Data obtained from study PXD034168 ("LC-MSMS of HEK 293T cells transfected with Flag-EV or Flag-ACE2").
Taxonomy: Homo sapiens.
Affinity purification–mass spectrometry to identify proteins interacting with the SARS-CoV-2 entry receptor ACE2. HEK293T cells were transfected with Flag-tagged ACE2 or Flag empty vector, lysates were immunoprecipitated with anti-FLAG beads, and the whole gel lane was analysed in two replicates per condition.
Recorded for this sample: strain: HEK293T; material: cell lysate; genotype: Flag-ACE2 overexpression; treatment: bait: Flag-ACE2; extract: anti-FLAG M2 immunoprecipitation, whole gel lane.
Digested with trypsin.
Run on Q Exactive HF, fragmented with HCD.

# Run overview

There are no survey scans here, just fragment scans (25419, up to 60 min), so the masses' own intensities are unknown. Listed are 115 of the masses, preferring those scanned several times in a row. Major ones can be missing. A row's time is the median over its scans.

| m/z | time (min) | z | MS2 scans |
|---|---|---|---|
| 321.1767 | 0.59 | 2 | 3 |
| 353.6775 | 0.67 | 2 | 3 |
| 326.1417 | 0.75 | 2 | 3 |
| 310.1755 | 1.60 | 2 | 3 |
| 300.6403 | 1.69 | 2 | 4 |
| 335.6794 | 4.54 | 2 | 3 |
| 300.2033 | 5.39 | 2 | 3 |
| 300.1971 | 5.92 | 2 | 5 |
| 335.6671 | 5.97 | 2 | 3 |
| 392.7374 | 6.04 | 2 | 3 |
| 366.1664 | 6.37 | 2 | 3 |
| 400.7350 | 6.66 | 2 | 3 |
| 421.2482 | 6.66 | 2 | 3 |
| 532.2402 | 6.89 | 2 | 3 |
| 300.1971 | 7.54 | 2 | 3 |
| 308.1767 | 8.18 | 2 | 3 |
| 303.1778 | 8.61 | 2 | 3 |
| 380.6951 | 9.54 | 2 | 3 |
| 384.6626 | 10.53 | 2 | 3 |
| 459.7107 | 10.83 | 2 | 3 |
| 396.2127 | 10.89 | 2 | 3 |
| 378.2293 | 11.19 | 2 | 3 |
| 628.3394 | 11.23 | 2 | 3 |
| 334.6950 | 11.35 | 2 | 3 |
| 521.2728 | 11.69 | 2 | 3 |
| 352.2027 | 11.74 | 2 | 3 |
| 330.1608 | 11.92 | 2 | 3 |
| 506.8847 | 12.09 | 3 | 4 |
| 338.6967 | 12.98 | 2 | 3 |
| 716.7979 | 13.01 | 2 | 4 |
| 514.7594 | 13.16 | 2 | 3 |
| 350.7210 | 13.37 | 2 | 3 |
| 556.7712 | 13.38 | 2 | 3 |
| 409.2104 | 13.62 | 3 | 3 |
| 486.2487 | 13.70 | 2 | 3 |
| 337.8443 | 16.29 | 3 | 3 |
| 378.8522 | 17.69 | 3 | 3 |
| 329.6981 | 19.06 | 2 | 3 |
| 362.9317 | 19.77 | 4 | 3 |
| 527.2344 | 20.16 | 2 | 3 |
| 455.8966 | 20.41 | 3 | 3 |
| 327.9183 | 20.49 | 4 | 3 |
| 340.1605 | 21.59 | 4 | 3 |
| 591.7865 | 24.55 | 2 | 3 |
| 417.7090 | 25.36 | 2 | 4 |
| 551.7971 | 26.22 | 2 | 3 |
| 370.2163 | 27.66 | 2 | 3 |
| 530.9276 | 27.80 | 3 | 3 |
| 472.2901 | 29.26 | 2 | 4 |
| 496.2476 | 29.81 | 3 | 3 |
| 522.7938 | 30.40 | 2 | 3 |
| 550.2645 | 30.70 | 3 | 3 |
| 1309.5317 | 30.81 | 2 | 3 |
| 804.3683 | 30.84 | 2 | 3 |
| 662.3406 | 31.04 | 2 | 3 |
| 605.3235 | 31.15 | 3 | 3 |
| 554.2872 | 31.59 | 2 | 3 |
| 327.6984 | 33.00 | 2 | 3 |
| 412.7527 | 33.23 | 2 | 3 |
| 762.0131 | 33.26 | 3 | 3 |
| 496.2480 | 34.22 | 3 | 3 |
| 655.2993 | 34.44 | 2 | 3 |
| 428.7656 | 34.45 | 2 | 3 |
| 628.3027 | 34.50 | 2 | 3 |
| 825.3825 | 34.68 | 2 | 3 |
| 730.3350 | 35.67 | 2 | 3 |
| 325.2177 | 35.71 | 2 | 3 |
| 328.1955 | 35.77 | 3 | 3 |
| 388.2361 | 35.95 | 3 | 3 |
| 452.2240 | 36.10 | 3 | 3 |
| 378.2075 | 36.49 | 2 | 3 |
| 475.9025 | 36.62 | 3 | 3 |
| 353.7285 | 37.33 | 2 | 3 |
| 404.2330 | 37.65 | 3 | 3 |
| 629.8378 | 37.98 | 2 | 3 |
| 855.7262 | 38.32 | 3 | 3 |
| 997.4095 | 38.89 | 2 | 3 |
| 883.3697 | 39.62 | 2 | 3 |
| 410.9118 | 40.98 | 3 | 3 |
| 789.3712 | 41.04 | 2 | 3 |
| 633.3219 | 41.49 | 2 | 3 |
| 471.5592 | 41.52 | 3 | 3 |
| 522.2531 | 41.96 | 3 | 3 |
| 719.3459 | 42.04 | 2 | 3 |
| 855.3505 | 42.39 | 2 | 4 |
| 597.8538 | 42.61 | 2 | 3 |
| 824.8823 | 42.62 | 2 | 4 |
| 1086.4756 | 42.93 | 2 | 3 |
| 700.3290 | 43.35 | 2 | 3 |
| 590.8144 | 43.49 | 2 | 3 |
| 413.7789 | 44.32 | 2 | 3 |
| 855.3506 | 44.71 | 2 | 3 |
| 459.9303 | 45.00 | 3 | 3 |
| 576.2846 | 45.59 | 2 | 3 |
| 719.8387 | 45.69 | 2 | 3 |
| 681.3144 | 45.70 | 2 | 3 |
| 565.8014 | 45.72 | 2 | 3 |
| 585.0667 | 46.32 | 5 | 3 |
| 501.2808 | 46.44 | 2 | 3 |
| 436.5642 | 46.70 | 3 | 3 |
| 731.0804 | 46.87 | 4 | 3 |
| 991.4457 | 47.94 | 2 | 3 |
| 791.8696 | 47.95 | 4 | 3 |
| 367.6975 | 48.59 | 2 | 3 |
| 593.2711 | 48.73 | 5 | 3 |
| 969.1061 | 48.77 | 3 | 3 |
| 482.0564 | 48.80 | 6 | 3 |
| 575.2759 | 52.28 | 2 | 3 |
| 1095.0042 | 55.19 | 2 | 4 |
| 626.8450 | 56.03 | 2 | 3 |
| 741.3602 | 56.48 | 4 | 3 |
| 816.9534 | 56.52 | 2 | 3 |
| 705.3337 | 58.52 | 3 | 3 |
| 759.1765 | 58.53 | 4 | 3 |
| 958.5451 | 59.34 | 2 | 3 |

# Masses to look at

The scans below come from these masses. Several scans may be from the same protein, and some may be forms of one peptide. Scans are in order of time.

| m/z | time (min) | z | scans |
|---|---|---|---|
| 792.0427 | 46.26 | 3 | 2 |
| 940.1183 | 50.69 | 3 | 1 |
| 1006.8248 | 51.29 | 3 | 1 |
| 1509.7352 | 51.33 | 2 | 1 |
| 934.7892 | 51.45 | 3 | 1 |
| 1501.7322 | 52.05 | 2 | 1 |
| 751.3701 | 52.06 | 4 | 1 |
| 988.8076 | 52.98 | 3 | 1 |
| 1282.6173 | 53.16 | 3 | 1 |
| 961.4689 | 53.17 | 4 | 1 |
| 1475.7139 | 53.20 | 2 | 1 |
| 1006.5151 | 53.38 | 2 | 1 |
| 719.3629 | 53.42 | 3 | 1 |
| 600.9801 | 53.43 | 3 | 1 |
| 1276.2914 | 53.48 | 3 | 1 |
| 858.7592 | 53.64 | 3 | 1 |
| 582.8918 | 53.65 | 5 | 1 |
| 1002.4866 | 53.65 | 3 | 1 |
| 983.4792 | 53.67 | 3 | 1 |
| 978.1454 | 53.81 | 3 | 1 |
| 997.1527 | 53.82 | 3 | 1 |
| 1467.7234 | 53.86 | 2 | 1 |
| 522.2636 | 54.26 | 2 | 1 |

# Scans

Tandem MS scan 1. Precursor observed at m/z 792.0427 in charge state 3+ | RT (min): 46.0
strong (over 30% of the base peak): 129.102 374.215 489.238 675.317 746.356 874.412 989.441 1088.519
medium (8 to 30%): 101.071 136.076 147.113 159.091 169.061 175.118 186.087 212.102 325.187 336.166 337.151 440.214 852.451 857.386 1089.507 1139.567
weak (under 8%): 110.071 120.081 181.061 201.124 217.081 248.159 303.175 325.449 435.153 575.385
Ion assignments:
Q immonium	101.07
W immonium	159.09
b2-NH3	169.06
y1	175.12
b2	186.09
internal VT	201.12
internal PN	212.10
internal TD	217.08
y2	303.18
internal PNI	325.19
y3	374.22
internal TDAM(ox)	435.15
internal PNID	440.21
y4	489.24
y5	675.32
y6	746.36
b8	852.45
y7-NH3	857.39
y7	874.41
y8	989.44
y9	1088.52
b11	1139.57
Plausible peptides:
* GQKPNIDVTDAM(ox)VDQAWDAQR (prob. 99%)

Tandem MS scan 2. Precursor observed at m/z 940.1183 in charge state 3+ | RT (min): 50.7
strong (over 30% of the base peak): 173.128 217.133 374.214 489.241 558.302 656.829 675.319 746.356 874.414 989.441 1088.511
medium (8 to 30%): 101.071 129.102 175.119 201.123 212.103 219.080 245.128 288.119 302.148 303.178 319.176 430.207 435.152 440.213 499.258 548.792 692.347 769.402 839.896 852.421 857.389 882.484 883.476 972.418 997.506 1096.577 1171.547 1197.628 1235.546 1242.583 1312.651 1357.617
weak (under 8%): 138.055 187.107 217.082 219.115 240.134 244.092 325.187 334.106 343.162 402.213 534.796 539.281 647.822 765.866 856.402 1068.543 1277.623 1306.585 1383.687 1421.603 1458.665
Compared with scan 1, the neutral mass is about 444.23 Da heavier. Recurring here: that scan's y2, y3, y4, y5, y6, y7, y8 and y9.
Ion assignments:
Q immonium	101.07
a2	173.13
y1	175.12
b2	201.12
internal PN	212.10
internal TD	217.08
internal PF-CO	217.13
internal AM(ox)	219.08
internal DQ	244.09
internal PF	245.13
internal TDA	288.12
internal PFG	302.15
y2	303.18
internal PNI	325.19
internal DAM(ox)	334.11
internal NID	343.16
y3	374.21
internal PFGQ	430.21
internal TDAM(ox)	435.15
internal PNID	440.21
y4	489.24
internal PNIDV	539.28
internal PFGQK	558.30
y5	675.32
y6	746.36
y7-H2O	856.40
y7-NH3	857.39
y7	874.41
y8-NH3	972.42
y8	989.44
y9	1088.51
y10-CH4SO	1171.55
b11	1197.63
y10	1235.55
y11-CH4SO	1242.58
y11	1306.59
y12-CH4SO	1357.62
y12	1421.60
y13-CH4SO	1458.67
Plausible peptides:
* TVPFGQKPNIDVTDAM(ox)VDQAWDAQR (prob. 99%)

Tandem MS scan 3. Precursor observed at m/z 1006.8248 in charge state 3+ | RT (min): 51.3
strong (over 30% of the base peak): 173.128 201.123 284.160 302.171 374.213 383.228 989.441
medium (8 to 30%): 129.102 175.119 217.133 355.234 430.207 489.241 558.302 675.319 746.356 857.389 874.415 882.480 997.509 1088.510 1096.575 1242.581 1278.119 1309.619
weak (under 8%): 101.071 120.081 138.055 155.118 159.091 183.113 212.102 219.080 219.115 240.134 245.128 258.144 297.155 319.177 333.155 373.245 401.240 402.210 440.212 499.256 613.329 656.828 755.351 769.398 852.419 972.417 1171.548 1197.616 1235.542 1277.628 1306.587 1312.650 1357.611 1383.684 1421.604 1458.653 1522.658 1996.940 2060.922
Against scan 2, the neutral mass is about 200.12 Da heavier. The peaks in common include scan 2's y5, y6, y7, y8, y9, y10, y11 and y12. Moved by the same mass: that scan's b2 to 401.24 (b4 here).
Ion assignments:
Q immonium	101.07
F immonium	120.08
W immonium	159.09
a2	173.13
y1	175.12
b2-H2O	183.11
b2	201.12
internal PN	212.10
internal PF-CO	217.13
internal AM(ox)	219.08
internal PF	245.13
b3-H2O	284.16
b3	302.17
internal FGQ	333.16
a4	373.25
y3	374.21
b4-H2O	383.23
b4	401.24
internal PFGQ	430.21
internal PNID	440.21
y4	489.24
internal PFGQK	558.30
y5	675.32
y6	746.36
y7-NH3	857.39
y7	874.42
y8-NH3	972.42
y8	989.44
y9	1088.51
y10-CH4SO	1171.55
y10	1235.54
y11-CH4SO	1242.58
y11	1306.59
y23 2+	1309.62
y12-CH4SO	1357.61
y12	1421.60
y13-CH4SO	1458.65
y13	1522.66
y18-CH4SO	1996.94
y18	2060.92
Plausible peptides:
* SLTVPFGQKPNIDVTDAM(ox)VDQAWDAQR (prob. 99%)

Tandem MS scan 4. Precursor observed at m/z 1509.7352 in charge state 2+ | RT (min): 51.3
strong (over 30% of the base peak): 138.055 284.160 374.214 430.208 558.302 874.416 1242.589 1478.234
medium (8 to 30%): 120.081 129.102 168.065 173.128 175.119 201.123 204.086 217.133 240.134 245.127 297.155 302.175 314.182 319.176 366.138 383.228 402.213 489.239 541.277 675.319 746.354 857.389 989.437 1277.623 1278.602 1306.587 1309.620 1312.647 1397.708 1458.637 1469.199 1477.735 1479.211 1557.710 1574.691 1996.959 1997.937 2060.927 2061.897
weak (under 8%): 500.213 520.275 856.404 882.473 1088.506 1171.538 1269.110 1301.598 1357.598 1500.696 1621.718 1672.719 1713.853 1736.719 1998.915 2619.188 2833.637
The same neutral mass as scan 3, at another charge and at about the same time. The peaks in common include scan 3's y5, y6, y7, y8, y9, y11, y18 and y23 2+.
Ion assignments:
F immonium	120.08
a2	173.13
y1	175.12
b2	201.12
b3-H2O	284.16
b3	302.18
internal GQK	314.18
y3	374.21
b4-H2O	383.23
internal PFGQ	430.21
y4	489.24
internal PFGQK	558.30
y5	675.32
y6	746.35
y7-H2O	856.40
y7-NH3	857.39
y7	874.42
y8	989.44
y9	1088.51
y11-CH4SO	1242.59
y23-CH4SO 2+	1277.62
y11	1306.59
y23 2+	1309.62
p-CH4SO 2+	1477.74
p-CH4SO 2+ isotope	1478.23
y14	1621.72
y18	2060.93
Plausible peptides:
* SLTVPFGQKPNIDVTDAM(ox)VDQAWDAQR (prob. 99%)

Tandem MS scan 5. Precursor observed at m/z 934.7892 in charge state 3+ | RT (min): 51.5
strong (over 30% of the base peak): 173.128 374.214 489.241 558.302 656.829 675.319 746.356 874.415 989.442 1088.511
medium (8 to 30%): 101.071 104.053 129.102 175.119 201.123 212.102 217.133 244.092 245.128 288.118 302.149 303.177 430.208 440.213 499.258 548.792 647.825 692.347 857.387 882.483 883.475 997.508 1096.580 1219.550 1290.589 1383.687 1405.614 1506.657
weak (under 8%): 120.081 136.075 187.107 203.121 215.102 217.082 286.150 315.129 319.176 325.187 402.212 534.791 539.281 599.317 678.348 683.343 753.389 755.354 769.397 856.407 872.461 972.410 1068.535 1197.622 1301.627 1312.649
Against scan 2, the neutral mass is about 15.99 Da lighter. Recurring here: that scan's y2, y3, y4, y5, y6, y7, y8 and y9. Shifted by that mass: scan 2's y10 to 1219.55, y11 to 1290.59, y12 to 1405.61.
Ion assignments:
Q immonium	101.07
M immonium	104.05
F immonium	120.08
a2	173.13
y1	175.12
internal DV-CO	187.11
b2	201.12
internal PN	212.10
internal DV	215.10
internal TD	217.08
internal PF-CO	217.13
internal DQ	244.09
internal PF	245.13
y2-NH3	286.15
internal TDA	288.12
internal PFG	302.15
y2	303.18
internal DQA	315.13
internal PNI	325.19
y3	374.21
internal PFGQ	430.21
internal PNID	440.21
y4	489.24
internal PNIDV	539.28
internal PFGQK	558.30
b11 2+	599.32
y5	675.32
y6	746.36
y7-H2O	856.41
y7-NH3	857.39
y7	874.42
y8-NH3	972.41
y8	989.44
y9	1088.51
b11	1197.62
y10	1219.55
y11	1290.59
y23 2+	1301.63
y12	1405.61
y13	1506.66
Plausible peptides:
* TVPFGQKPNIDVTDAMVDQAWDAQR (prob. 99%)

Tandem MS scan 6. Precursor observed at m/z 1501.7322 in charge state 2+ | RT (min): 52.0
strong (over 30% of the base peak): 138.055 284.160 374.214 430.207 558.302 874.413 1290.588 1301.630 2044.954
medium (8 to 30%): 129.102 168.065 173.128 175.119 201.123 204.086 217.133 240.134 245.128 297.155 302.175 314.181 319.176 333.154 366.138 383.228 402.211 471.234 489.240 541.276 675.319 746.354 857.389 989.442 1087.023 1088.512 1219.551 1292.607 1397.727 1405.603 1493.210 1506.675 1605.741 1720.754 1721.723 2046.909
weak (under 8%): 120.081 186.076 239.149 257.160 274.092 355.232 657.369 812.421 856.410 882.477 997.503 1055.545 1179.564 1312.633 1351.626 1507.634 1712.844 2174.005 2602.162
Against scan 3, the neutral mass is about 16.00 Da lighter. The peaks in common include scan 3's y1, y3, y4, y5, y6, y7, y8 and y9. Shifted by that mass: that scan's y10 to 1219.55, y11 to 1290.59, y12 to 1405.60, y13 to 1506.68, y18 to 2044.95.
Ion assignments:
F immonium	120.08
a2	173.13
y1	175.12
b2	201.12
internal PF-CO	217.13
internal PF	245.13
internal QK	257.16
b3-H2O	284.16
b3	302.18
internal GQK	314.18
internal FGQ	333.15
y3	374.21
b4-H2O	383.23
internal PFGQ	430.21
y4-H2O	471.23
y4	489.24
internal PFGQK	558.30
y5	675.32
y6	746.35
b8-H2O	812.42
y7-H2O	856.41
y7-NH3	857.39
y7	874.41
y8	989.44
y19 2+	1087.02
y9	1088.51
y21 2+	1179.56
y10	1219.55
y11	1290.59
y23-H2O 2+	1292.61
y23 2+	1301.63
b13	1397.73
y12	1405.60
p-NH3 2+	1493.21
y13	1506.68
y14	1605.74
y15	1720.75
y18	2044.95
Plausible peptides:
* SLTVPFGQKPNIDVTDAMVDQAWDAQR (prob. 99%)

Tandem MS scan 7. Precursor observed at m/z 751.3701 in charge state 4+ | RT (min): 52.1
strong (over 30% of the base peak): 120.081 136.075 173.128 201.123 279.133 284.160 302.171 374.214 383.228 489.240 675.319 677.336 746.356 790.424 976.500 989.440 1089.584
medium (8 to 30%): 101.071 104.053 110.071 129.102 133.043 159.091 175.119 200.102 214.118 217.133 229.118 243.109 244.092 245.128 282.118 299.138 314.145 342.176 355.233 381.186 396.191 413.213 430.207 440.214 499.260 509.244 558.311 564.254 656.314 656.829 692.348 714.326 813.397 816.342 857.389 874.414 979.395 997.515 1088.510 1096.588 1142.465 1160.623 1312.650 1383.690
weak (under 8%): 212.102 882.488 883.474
Same neutral mass as scan 6, at another charge and at about the same time. Shared peaks include that scan's y1, y3, y4, y5, y6, y7, y8 and y9.
Ion assignments:
Q immonium	101.07
M immonium	104.05
F immonium	120.08
W immonium	159.09
a2	173.13
y1	175.12
internal QA	200.10
b2	201.12
internal PN	212.10
internal PF-CO	217.13
internal ID	229.12
internal DQ	244.09
internal PF	245.13
b3-H2O	284.16
b3	302.17
y3	374.21
b4-H2O	383.23
internal PFGQ	430.21
internal PNID	440.21
y4	489.24
y5	675.32
y6	746.36
b15-H2O 2+	790.42
y7-NH3	857.39
y7	874.41
y8	989.44
y9	1088.51
Plausible peptides:
* SLTVPFGQKPNIDVTDAMVDQAWDAQR (prob. 90%)

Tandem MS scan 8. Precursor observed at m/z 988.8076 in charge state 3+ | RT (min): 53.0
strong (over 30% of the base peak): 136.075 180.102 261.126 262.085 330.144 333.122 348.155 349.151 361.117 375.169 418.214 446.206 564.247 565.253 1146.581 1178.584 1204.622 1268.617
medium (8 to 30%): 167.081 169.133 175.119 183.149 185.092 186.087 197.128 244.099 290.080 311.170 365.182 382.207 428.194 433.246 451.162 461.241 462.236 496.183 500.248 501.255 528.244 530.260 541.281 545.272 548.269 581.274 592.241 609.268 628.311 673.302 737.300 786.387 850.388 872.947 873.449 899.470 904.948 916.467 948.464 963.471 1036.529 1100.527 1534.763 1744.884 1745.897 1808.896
Ion assignments:
Y immonium	136.08
y1	175.12
b2-CH4SO	197.13
b2	261.13
b3-CH4SO	311.17
internal YPS-H2O	330.14
internal M(ox)NA	333.12
internal YPS	348.16
internal NAY	349.15
b3	375.17
b4-CH4SO	382.21
a4	418.21
b4-H2O	428.19
b4	446.21
internal PSYI	461.24
internal M(ox)NAY	496.18
y4-CH4SO	501.26
internal PIGC(cam)L	541.28
b5-CH4SO	545.27
internal PSYIS	548.27
y4	565.25
a5	581.27
b5-NH3	592.24
b5	609.27
y6-CH4SO	673.30
y6	737.30
y7-CH4SO	786.39
y7	850.39
y16-CH4SO 2+	872.95
y16-CH4SO 2+ isotope	873.45
y8-CH4SO	899.47
y16 2+	904.95
y17-CH4SO 2+	916.47
y17 2+	948.46
y8	963.47
y9-CH4SO	1036.53
y9	1100.53
y21-CH4SO 2+	1146.58
y21 2+	1178.58
y11-CH4SO	1204.62
y11	1268.62
y14-CH4SO	1534.76
y16-CH4SO	1744.88
y16-CH4SO isotope	1745.90
y16	1808.90
Plausible peptides:
* LM(ox)NAYPSYISPIGC(cam)LPAHLLGDM(ox)WGR (prob. 99%)

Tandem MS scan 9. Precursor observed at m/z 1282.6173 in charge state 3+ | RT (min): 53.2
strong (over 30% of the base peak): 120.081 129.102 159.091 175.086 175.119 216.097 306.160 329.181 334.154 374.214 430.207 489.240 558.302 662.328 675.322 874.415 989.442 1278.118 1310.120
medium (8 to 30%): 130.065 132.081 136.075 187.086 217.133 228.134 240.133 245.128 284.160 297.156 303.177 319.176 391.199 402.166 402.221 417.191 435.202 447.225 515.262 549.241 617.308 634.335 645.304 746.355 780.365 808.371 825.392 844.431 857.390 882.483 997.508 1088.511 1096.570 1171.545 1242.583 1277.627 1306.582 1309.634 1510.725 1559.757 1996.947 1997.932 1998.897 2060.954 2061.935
Ion assignments:
F immonium	120.08
Y immonium	136.08
W immonium	159.09
y1	175.12
internal TN	216.10
internal PF-CO	217.13
internal NL	228.13
internal PF	245.13
y2	303.18
a2	306.16
internal TNL	329.18
b2	334.15
y3	374.21
internal NLY	391.20
b3-H2O	417.19
internal PFGQ	430.21
b3	435.20
y4	489.24
internal WTNL	515.26
b4	549.24
internal PFGQK	558.30
a5	634.34
b5-NH3	645.30
b5	662.33
y5	675.32
y6	746.36
b6-NH3	808.37
b6	825.39
y7-NH3	857.39
y7	874.42
y8	989.44
y9	1088.51
y10-CH4SO	1171.55
y11-CH4SO	1242.58
y23-CH4SO 2+	1278.12
y11	1306.58
y23 2+	1310.12
Plausible peptides:
* FWTNLYSLTVPFGQKPN(deam)IDVTDAM(ox)VDQAWDAQR with an M+2 precursor (prob. 60%)
* FWTNLYSLTVPFGQKPNIDVTDAM(ox)VDQAWDAQR with an M+3 precursor (prob. 20%)
* FWTNLYSLTVPFGQ(deam)KPNIDVTDAM(ox)VDQAWDAQR with an M+2 precursor (prob. 10%)

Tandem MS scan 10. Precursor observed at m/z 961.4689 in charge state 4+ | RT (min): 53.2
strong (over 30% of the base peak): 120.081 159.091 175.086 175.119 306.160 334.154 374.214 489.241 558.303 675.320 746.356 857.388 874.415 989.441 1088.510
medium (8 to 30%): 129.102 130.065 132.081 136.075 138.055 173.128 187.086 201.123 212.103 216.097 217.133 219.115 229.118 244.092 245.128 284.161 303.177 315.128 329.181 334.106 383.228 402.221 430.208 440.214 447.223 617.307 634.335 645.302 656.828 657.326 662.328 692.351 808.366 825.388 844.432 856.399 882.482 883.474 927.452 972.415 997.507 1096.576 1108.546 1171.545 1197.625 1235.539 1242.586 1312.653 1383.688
Compared with scan 4, this peptide measures about 824.39 Da heavier. The peaks in common include scan 4's y1, y3, y4, y5, y6, y7, y8 and y9.
Ion assignments:
F immonium	120.08
Y immonium	136.08
W immonium	159.09
internal SL-CO	173.13
y1	175.12
internal SL	201.12
internal PN	212.10
internal TN	216.10
internal PF-CO	217.13
internal ID	229.12
internal DQ	244.09
internal PF	245.13
y2	303.18
a2	306.16
internal DQA	315.13
internal TNL	329.18
internal DAM(ox)	334.11
b2	334.15
y3	374.21
internal PFGQ	430.21
internal PNID	440.21
y4	489.24
internal PFGQK	558.30
a5	634.34
b5-NH3	645.30
b5	662.33
y5	675.32
y6	746.36
b6-NH3	808.37
b6	825.39
y7-H2O	856.40
y7-NH3	857.39
y7	874.42
y8-NH3	972.42
y8	989.44
b17 2+	997.51
y9	1088.51
b9-H2O	1108.55
y10-CH4SO	1171.55
y10	1235.54
y11-CH4SO	1242.59
Plausible peptides:
* FWTNLYSLTVPFGQKPNIDVTDAM(ox)VDQAWDAQR (prob. 90%)

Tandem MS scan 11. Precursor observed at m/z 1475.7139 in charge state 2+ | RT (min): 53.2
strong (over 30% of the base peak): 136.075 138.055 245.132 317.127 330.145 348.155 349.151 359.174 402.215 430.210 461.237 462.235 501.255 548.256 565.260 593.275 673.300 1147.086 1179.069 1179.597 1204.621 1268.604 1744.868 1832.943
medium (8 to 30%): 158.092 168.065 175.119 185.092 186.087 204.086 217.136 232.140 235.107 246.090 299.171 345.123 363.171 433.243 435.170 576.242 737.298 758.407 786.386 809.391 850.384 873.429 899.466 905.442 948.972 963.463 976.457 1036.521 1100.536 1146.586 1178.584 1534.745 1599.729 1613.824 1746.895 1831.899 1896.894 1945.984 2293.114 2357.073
Ion assignments:
Y immonium	136.08
y1-NH3	158.09
y1	175.12
a2	217.14
y2	232.14
b2	245.13
internal MNA	317.13
internal YPS-H2O	330.15
internal YPS	348.16
internal NAY	349.15
b3	359.17
a4	402.22
b4	430.21
internal PSYI	461.24
y4-CH4SO	501.26
y4	565.26
b5-NH3	576.24
b5	593.28
b6-NH3	673.30
y6	737.30
y7-CH4SO	786.39
y7	850.38
y8-CH4SO	899.47
y8	963.46
y9	1100.54
y21-CH4SO 2+	1146.59
y21-CH4SO 2+ isotope	1147.09
y21 2+	1178.58
y11-CH4SO	1204.62
y11	1268.60
y14-CH4SO	1534.75
b17-NH3	1831.90
Plausible peptides:
* LMNAYPSYISPIGC(cam)LPAHLLGDM(ox)WGR with an M+2 precursor (prob. 85%)

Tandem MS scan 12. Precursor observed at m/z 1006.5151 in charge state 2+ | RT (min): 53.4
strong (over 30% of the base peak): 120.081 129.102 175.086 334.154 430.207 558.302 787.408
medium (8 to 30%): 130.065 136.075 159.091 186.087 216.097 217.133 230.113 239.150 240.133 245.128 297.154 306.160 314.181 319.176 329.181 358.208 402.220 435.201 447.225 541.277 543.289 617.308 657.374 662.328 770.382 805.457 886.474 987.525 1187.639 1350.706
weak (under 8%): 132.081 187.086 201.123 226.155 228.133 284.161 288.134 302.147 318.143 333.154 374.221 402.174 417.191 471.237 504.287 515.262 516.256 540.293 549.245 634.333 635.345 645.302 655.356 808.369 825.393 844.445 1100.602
Compared with scan 10, this peptide measures about 1830.83 Da lighter. Recurring here: scan 10's b2, b5 and b6.
Ion assignments:
F immonium	120.08
Y immonium	136.08
W immonium	159.09
internal GQ	186.09
internal SL	201.12
internal TN	216.10
internal PF-CO	217.13
internal KP	226.16
internal NL	228.13
y2	230.11
internal PF	245.13
internal WT	288.13
internal PFG	302.15
a2	306.16
internal GQK	314.18
internal TNL	329.18
internal FGQ	333.15
b2	334.15
y3	358.21
internal WTN	402.17
b3-H2O	417.19
internal PFGQ	430.21
b3	435.20
internal WTNL	515.26
y5	543.29
b4	549.25
internal PFGQK	558.30
a5	634.33
b5-NH3	645.30
internal PFGQKP	655.36
b5	662.33
y7-NH3	770.38
y7	787.41
b6-NH3	808.37
b6	825.39
y8	886.47
y9	987.53
y10	1100.60
y11	1187.64
y12	1350.71
Plausible peptides:
* FWTNLYSLTVPFGQKPN (prob. 99%)

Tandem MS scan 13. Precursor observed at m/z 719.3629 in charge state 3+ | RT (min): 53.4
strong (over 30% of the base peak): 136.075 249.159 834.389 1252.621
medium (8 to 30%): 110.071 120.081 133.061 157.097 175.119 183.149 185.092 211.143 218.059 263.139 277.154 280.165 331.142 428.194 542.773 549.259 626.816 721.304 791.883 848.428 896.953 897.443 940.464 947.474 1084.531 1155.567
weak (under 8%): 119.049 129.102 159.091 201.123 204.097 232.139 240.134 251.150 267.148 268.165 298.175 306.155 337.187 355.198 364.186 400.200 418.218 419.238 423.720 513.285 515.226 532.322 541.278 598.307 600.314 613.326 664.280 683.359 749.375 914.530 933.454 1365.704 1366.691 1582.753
Ion assignments:
H immonium	110.07
Y immonium	136.08
internal SP-CO	157.10
W immonium	159.09
y1	175.12
internal PI-CO	183.15
internal SP	185.09
internal IS	201.12
internal PI	211.14
internal GC(cam)	218.06
y2	232.14
a2	249.16
internal HL	251.15
internal PIG	268.17
b2	277.15
internal ISP-H2O	280.17
internal ISP	298.18
internal PAH	306.16
internal IGC(cam)	331.14
internal SPIG	355.20
b3	364.19
y3	418.22
internal LPAH	419.24
internal PIGC(cam)	428.19
internal PAHLL	532.32
internal PIGC(cam)L	541.28
y9 2+	542.77
y4	549.26
y16 3+	598.31
b6-H2O	613.33
y11 2+	626.82
y5	664.28
y12 2+	683.36
y6	721.30
y14 2+	791.88
y7	834.39
y15 2+	848.43
y16 2+	896.95
y17 2+	940.46
y8	947.47
y9	1084.53
y10	1155.57
y11	1252.62
y12	1365.70
y14	1582.75
Plausible peptides:
* YISPIGC(cam)LPAHLLGDMWGR (prob. 99%)

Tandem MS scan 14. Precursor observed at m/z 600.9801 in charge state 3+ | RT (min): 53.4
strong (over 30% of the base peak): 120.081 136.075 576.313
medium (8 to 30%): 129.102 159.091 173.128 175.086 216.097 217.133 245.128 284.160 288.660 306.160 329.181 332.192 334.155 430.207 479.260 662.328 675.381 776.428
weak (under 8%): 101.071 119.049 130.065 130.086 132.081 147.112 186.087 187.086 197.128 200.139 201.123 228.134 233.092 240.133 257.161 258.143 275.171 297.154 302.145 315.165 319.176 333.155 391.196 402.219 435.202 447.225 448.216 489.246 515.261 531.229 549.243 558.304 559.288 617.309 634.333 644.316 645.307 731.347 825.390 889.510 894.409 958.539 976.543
Against scan 12, this peptide measures about 211.10 Da lighter. The peaks in common include that scan's b2, b3, b4, b5 and b6. Moved by the same mass: scan 12's y3 to 147.11 (y1 here), y5 to 332.19 (y3 here), y7 to 576.31 (y5 here), y8 to 675.38 (y6 here), y9 to 776.43 (y7 here).
Ion assignments:
Q immonium	101.07
F immonium	120.08
y1-H2O	129.10
y1-NH3	130.09
Y immonium	136.08
y1	147.11
W immonium	159.09
internal SL-CO	173.13
internal GQ	186.09
internal VP	197.13
internal NL-CO	200.14
internal SL	201.12
internal TN	216.10
internal PF-CO	217.13
internal NL	228.13
y4 2+	240.13
internal PF	245.13
y2-H2O	257.16
y2-NH3	258.14
y2	275.17
y5 2+	288.66
a2	306.16
y3-NH3	315.17
internal TNL	329.18
y3	332.19
internal FGQ	333.16
b2	334.16
internal NLY	391.20
internal PFGQ	430.21
b3	435.20
y4	479.26
internal WTNL	515.26
b4-H2O	531.23
b4	549.24
y5-NH3	559.29
y5	576.31
a5	634.33
b5-H2O	644.32
b5-NH3	645.31
b5	662.33
y6	675.38
y7	776.43
b6	825.39
y8	889.51
b7-H2O	894.41
y9-H2O	958.54
y9	976.54
Plausible peptides:
* FWTNLYSLTVPFGQK (prob. 99%)

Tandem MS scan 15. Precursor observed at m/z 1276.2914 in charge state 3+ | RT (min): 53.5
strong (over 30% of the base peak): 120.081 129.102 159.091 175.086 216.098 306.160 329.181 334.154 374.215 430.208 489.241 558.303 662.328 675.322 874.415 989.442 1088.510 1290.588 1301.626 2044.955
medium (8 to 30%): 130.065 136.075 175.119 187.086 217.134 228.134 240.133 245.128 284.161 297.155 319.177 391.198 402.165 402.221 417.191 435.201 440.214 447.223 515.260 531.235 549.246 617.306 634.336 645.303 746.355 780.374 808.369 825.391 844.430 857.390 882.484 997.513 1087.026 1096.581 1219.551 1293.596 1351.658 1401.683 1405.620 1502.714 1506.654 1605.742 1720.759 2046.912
Relative to scan 10, the neutral mass is about 15.99 Da lighter. Recurring here: that scan's y1, y3, y4, y5, y6, y7, y8 and y9. Moved by the same mass: that scan's y10 to 1219.55.
Ion assignments:
F immonium	120.08
Y immonium	136.08
W immonium	159.09
y1	175.12
internal TN	216.10
internal NL	228.13
y4 2+	245.13
a2	306.16
internal TNL	329.18
b2	334.15
y3	374.22
internal NLY	391.20
b3-H2O	417.19
internal PFGQ	430.21
b3	435.20
internal PNID	440.21
y4	489.24
internal WTNL	515.26
b4-H2O	531.24
b4	549.25
internal PFGQK	558.30
a5	634.34
b5-NH3	645.30
b5	662.33
y5	675.32
y6	746.36
b6-NH3	808.37
b6	825.39
y7-NH3	857.39
y7	874.42
y8	989.44
b17 2+	997.51
y19 2+	1087.03
y9	1088.51
y10	1219.55
y11	1290.59
y23 2+	1301.63
y25 2+	1401.68
y12	1405.62
y13	1506.65
y14	1605.74
y15	1720.76
y18	2044.96
Plausible peptides:
* FWTNLYSLTVPFGQKPNIDVTDAMVDQAWDAQR (prob. 99%)

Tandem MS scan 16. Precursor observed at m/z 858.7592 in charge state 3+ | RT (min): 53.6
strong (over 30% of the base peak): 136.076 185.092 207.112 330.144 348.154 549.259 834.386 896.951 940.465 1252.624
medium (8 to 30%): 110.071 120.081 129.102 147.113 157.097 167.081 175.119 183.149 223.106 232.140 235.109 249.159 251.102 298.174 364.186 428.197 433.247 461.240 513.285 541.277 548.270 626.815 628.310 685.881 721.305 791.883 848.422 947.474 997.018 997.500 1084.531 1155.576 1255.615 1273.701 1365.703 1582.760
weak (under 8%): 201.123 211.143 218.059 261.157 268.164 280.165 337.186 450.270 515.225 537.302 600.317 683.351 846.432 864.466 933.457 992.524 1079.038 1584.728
Compared with scan 13, the neutral mass is about 418.19 Da heavier. The peaks in common include scan 13's y11 2+, y12, y12 2+, y14, y14 2+, y15 2+, y16 2+ and y17 2+.
Ion assignments:
H immonium	110.07
Y immonium	136.08
internal PS-CO	157.10
internal PS-H2O	167.08
y1	175.12
internal PI-CO	183.15
internal PS	185.09
internal IS	201.12
a2	207.11
internal PI	211.14
internal GC(cam)	218.06
internal SY-CO	223.11
y2	232.14
b2	235.11
internal SY	251.10
internal PIG	268.16
internal ISP-H2O	280.17
internal ISP	298.17
internal YPS-H2O	330.14
internal YPS	348.15
internal SYI	364.19
internal PIGC(cam)	428.20
internal PSYI	461.24
internal PIGC(cam)L	541.28
internal PSYIS	548.27
y4	549.26
y11 2+	626.82
y12 2+	683.35
y6	721.31
y14 2+	791.88
y7	834.39
y15 2+	848.42
y16 2+	896.95
y17 2+	940.47
y8	947.47
b9	992.52
y18 2+	997.02
b20 2+	1079.04
y9	1084.53
y10	1155.58
y11	1252.62
y12	1365.70
y14	1582.76
Plausible peptides:
* AYPSYISPIGC(cam)LPAHLLGDMWGR (prob. 99%)

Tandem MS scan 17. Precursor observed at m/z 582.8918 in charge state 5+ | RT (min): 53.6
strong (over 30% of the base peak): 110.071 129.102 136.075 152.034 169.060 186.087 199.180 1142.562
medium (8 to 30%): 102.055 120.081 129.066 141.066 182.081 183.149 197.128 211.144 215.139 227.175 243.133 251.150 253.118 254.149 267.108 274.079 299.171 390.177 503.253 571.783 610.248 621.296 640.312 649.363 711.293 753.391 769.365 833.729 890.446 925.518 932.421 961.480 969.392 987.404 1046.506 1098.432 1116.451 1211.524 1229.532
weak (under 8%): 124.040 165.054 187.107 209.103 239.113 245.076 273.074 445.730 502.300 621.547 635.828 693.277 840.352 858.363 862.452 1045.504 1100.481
Ion assignments:
E immonium	102.06
H immonium	110.07
F immonium	120.08
Y immonium	136.08
b2-NH3	169.06
y1	182.08
internal PL-CO	183.15
b2	186.09
internal LI-CO	199.18
internal HA	209.10
internal PL	211.14
internal IE-CO	215.14
internal LI	227.18
internal HT	239.11
internal IE	243.13
internal ED	245.08
internal HL	251.15
y2	253.12
internal EH	267.11
b3	299.17
y3	390.18
internal KPLY	502.30
y4	503.25
y9 2+	571.78
y10 2+	635.83
y5	640.31
internal PLYEHL	753.39
y6	769.37
y20 3+	833.73
y7	932.42
y8	1045.50
y8 isotope	1046.51
y9	1142.56
Plausible peptides:
* GQLIEDVEHTFEEIKPLYEHLHAY (prob. 99%)

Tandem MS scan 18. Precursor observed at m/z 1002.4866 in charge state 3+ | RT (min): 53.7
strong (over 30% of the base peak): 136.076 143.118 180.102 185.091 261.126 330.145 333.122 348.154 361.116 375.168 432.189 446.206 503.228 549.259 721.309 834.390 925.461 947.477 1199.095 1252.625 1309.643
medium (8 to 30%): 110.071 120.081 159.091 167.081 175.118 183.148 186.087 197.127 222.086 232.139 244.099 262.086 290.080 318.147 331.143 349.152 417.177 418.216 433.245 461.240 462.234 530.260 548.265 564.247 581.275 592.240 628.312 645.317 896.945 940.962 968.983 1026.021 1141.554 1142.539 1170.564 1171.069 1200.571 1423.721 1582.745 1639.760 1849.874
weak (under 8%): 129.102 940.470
Relative to scan 8, this peptide measures about 41.04 Da heavier. The peaks in common include that scan's b2, b3, b4 and y1. Moved by the same mass, divided by the ion's charge: scan 8's y9 to 1141.55, y11 to 1309.64, y16 2+ to 925.46, y17 2+ to 968.98, y21 2+ to 1199.10.
Ion assignments:
H immonium	110.07
Y immonium	136.08
W immonium	159.09
internal PS-H2O	167.08
y1	175.12
internal PS	185.09
internal NA	186.09
b2-CH4SO	197.13
y2	232.14
b2	261.13
internal M(ox)N	262.09
internal YPS-H2O	330.15
internal IGC(cam)	331.14
internal M(ox)NA	333.12
internal YPS	348.15
internal NAY	349.15
b3	375.17
internal LGDM	417.18
y3	418.22
b4	446.21
internal PSYI	461.24
y4	549.26
b5-NH3	592.24
y6	721.31
y7	834.39
y16 2+	925.46
y8	947.48
y17 2+	968.98
y9	1141.55
y21 2+	1199.10
y11	1309.64
y13	1582.75
y14	1639.76
Plausible peptides:
* LM(ox)NAYPSYISPIGC(cam)LPAH(cam)LLGDMWGR (prob. 75%)

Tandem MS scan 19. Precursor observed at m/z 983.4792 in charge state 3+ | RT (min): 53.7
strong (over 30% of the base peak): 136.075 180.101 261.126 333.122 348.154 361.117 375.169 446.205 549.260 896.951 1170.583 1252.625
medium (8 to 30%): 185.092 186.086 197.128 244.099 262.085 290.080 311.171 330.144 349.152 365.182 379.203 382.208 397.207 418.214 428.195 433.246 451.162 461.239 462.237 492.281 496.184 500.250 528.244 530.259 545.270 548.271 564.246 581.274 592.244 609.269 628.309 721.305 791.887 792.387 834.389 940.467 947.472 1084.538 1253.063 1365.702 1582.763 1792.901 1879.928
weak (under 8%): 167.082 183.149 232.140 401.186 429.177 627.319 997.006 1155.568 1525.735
Compared with scan 8, the neutral mass is about 15.99 Da lighter. The peaks in common include that scan's b2, b3, b4 and b5. Moved by the same mass: that scan's y4 to 549.26, y6 to 721.31, y7 to 834.39, y8 to 947.47, y9 to 1084.54.
Ion assignments:
Y immonium	136.08
internal PS-H2O	167.08
internal PS	185.09
internal NA	186.09
b2-CH4SO	197.13
y2	232.14
b2	261.13
internal M(ox)N	262.09
b3-CH4SO	311.17
internal YPS-H2O	330.14
internal M(ox)NA	333.12
internal YPS	348.15
internal NAY	349.15
b3	375.17
b4-CH4SO	382.21
y3	418.21
b4-H2O	428.20
b4-NH3	429.18
b4	446.21
internal PSYI	461.24
internal M(ox)NAY	496.18
b5-CH4SO	545.27
internal PSYIS	548.27
y4	549.26
a5	581.27
b5-NH3	592.24
b5	609.27
y6	721.31
y14 2+	791.89
y14 2+ isotope	792.39
y7	834.39
y16 2+	896.95
y17 2+	940.47
y8	947.47
y18 2+	997.01
y9	1084.54
y10	1155.57
y21 2+	1170.58
y11	1252.63
y12	1365.70
y13	1525.74
y14	1582.76
y16	1792.90
y17	1879.93
Plausible peptides:
* LM(ox)NAYPSYISPIGC(cam)LPAHLLGDMWGR (prob. 99%)

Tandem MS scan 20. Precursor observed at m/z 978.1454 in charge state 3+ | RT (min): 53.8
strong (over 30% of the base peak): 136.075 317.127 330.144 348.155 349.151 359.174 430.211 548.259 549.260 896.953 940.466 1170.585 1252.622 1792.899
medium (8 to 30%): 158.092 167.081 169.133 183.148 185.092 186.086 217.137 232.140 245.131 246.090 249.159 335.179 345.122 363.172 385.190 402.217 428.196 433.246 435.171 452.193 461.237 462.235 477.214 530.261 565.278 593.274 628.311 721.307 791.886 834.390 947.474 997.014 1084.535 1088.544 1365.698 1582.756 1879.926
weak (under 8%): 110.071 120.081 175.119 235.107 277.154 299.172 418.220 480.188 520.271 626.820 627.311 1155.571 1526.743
Relative to scan 19, the neutral mass is about 16.00 Da lighter. Shared peaks include scan 19's y14, y14 2+, y16, y16 2+, y17, y17 2+, y18 2+ and y21 2+. Moved by the same mass: scan 19's b2 to 245.13, b3 to 359.17, b4 to 430.21, b5 to 593.27.
Ion assignments:
H immonium	110.07
Y immonium	136.08
y1-NH3	158.09
internal PS-H2O	167.08
y1	175.12
internal PS	185.09
internal NA	186.09
a2	217.14
y2	232.14
internal AY	235.11
b2	245.13
internal MN	246.09
internal YI-CO	249.16
internal YI	277.15
internal MNA	317.13
internal YPS-H2O	330.14
internal YPS	348.16
internal NAY	349.15
b3	359.17
a4	402.22
y3	418.22
internal PIGC(cam)	428.20
b4	430.21
internal PSYI	461.24
internal MNAY	480.19
y4	549.26
a5	565.28
b5	593.27
y11 2+	626.82
y6	721.31
y14 2+	791.89
y7	834.39
y16 2+	896.95
y17 2+	940.47
y8	947.47
y18 2+	997.01
y9	1084.54
y10	1155.57
y21 2+	1170.59
y11	1252.62
y12	1365.70
y14	1582.76
y16	1792.90
y17	1879.93
Plausible peptides:
* LMNAYPSYISPIGC(cam)LPAHLLGDMWGR (prob. 99%)

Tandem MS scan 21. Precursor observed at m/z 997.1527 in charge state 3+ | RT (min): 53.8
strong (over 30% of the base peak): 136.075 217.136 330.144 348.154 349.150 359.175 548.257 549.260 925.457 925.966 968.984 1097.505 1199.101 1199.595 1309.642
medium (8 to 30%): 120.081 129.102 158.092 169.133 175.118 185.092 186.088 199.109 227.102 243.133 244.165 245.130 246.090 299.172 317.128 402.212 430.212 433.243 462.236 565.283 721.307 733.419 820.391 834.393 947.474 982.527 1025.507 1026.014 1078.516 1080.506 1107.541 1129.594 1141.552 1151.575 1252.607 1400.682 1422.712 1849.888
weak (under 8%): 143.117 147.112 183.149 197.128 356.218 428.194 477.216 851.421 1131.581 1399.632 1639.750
Against scan 20, this peptide measures about 57.02 Da heavier. Recurring here: that scan's b2, b3, b4, y1, y4, y6, y7 and y8. Shifted by that mass, divided by the ion's charge: scan 20's y9 to 1141.55, y11 to 1309.64, y12 to 1422.71, y14 2+ to 820.39, y16 to 1849.89.
Ion assignments:
Y immonium	136.08
y1-NH3	158.09
y1	175.12
internal PS	185.09
internal NA	186.09
a2	217.14
b2	245.13
internal MN	246.09
internal MNA	317.13
internal YPS-H2O	330.14
internal YPS	348.15
internal NAY	349.15
b3	359.18
internal PIGC(cam)	428.19
b4	430.21
y4	549.26
y6	721.31
y14 2+	820.39
y7	834.39
y16 2+	925.46
y16 2+ isotope	925.97
y8	947.47
y17 2+	968.98
y18 2+	1025.51
y18 2+ isotope	1026.01
b19 2+	1078.52
y9	1141.55
y21 2+	1199.10
y21 2+ isotope	1199.60
y11	1309.64
y12	1422.71
y16	1849.89
Plausible peptides:
* LMNAYPSYISPIGC(cam)LPAH(cam)LLGDMWGR (prob. 75%)

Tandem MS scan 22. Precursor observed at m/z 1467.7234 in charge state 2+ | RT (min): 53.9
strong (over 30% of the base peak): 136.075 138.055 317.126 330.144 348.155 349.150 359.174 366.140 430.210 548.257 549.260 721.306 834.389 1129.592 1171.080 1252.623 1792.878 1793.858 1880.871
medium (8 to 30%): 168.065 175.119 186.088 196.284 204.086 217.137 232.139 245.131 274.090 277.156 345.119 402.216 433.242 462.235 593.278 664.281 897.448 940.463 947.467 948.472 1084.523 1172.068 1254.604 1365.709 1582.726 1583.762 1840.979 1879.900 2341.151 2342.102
Ion assignments:
Y immonium	136.08
y1	175.12
internal NA	186.09
a2	217.14
y2	232.14
b2	245.13
internal YI	277.16
internal MNA	317.13
internal YPS-H2O	330.14
internal YPS	348.16
internal NAY	349.15
b3	359.17
a4	402.22
b4	430.21
y4	549.26
b5	593.28
y5	664.28
y6	721.31
y7	834.39
y17 2+	940.46
y8	947.47
y8 isotope	948.47
y9	1084.52
y11	1252.62
y12	1365.71
y16	1792.88
y17	1879.90
Plausible peptides:
* LMNAYPSYISPIGC(cam)LPAHLLGDMWGR with an M+2 precursor (prob. 99%)

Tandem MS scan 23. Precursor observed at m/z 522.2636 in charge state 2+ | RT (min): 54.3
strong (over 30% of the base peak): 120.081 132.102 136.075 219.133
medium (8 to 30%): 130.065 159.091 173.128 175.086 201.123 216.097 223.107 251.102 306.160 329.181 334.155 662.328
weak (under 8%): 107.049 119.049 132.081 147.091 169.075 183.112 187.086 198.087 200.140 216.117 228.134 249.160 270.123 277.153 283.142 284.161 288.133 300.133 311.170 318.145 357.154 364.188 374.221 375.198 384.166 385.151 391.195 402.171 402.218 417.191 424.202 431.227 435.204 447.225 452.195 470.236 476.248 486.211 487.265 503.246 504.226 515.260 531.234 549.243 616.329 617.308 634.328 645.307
Compared with scan 14, this peptide measures about 757.41 Da lighter. The peaks in common include scan 14's b2, b3, b4 and b5. Shifted by that mass: that scan's y8 to 132.10 (y1 here), y9 to 219.13 (y2 here).
Ion assignments:
F immonium	120.08
y1	132.10
Y immonium	136.08
W immonium	159.09
internal TN-H2O	198.09
internal NL-CO	200.14
y2-H2O	201.12
internal TN	216.10
y2	219.13
internal YS-CO	223.11
internal NL	228.13
internal LY-CO	249.16
internal YS	251.10
internal WT-H2O	270.12
internal LY	277.15
internal WT	288.13
a2	306.16
internal TNL-H2O	311.17
internal TNL	329.18
b2	334.16
y3-H2O	364.19
internal NLY	391.20
b3-H2O	417.19
b3	435.20
internal WTNL	515.26
b4-H2O	531.23
b4	549.24
b5-NH3	645.31
b5	662.33
Plausible peptides:
* FWTNLYSL (prob. 99%)

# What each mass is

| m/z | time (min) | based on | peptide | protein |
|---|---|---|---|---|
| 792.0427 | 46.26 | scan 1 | GQKPNIDVTDAM(ox)VDQAWDAQR | ACE2 |
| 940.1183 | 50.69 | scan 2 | TVPFGQKPNIDVTDAM(ox)VDQAWDAQR | ACE2 |
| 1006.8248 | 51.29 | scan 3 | SLTVPFGQKPNIDVTDAM(ox)VDQAWDAQR | ACE2 |
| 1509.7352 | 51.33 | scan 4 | SLTVPFGQKPNIDVTDAM(ox)VDQAWDAQR | ACE2 |
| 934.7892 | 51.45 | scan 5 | TVPFGQKPNIDVTDAMVDQAWDAQR | ACE2 |
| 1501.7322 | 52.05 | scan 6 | SLTVPFGQKPNIDVTDAMVDQAWDAQR | ACE2 |
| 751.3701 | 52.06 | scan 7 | SLTVPFGQKPNIDVTDAMVDQAWDAQR | ACE2 |
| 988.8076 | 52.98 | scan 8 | LM(ox)NAYPSYISPIGC(cam)LPAHLLGDM(ox)WGR | ACE2 |
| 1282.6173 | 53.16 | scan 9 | FWTNLYSLTVPFGQKPN(deam)IDVTDAM(ox)VDQAWDAQR with an M+2 precursor (uncertain) | ACE2 |
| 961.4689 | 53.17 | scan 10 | FWTNLYSLTVPFGQKPNIDVTDAM(ox)VDQAWDAQR | ACE2 |
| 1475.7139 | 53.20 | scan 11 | LMNAYPSYISPIGC(cam)LPAHLLGDM(ox)WGR with an M+2 precursor | ACE2 |
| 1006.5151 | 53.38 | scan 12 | FWTNLYSLTVPFGQKPN | ACE2 |
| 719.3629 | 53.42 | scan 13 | YISPIGC(cam)LPAHLLGDMWGR | ACE2 |
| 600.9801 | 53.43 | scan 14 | FWTNLYSLTVPFGQK | ACE2 |
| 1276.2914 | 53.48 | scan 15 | FWTNLYSLTVPFGQKPNIDVTDAMVDQAWDAQR | ACE2 |
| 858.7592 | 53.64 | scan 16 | AYPSYISPIGC(cam)LPAHLLGDMWGR | ACE2 |
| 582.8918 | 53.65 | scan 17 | GQLIEDVEHTFEEIKPLYEHLHAY | ACE2 |
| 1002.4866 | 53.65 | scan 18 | LM(ox)NAYPSYISPIGC(cam)LPAH(cam)LLGDMWGR (uncertain) | ACE2, if the peptide is right |
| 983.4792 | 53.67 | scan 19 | LM(ox)NAYPSYISPIGC(cam)LPAHLLGDMWGR | ACE2 |
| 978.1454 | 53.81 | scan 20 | LMNAYPSYISPIGC(cam)LPAHLLGDMWGR | ACE2 |
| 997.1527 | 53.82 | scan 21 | LMNAYPSYISPIGC(cam)LPAH(cam)LLGDMWGR (uncertain) | ACE2, if the peptide is right |
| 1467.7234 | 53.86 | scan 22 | LMNAYPSYISPIGC(cam)LPAHLLGDMWGR with an M+2 precursor | ACE2 |
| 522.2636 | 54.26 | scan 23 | FWTNLYSL | ACE2 |

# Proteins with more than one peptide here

- Scans 1, 2, 3, 4, 5, 6, 7, 8, 9, 10, 11, 12, 13, 14, 15, 16, 17, 19, 20, 22 and 23: 11 peptides of Angiotensin-converting enzyme 2 (ACE2, Q9BYF1). These scans cover residues 220-243 and 248-306 of its 805 residues. Scans 18 and 21 may belong here too.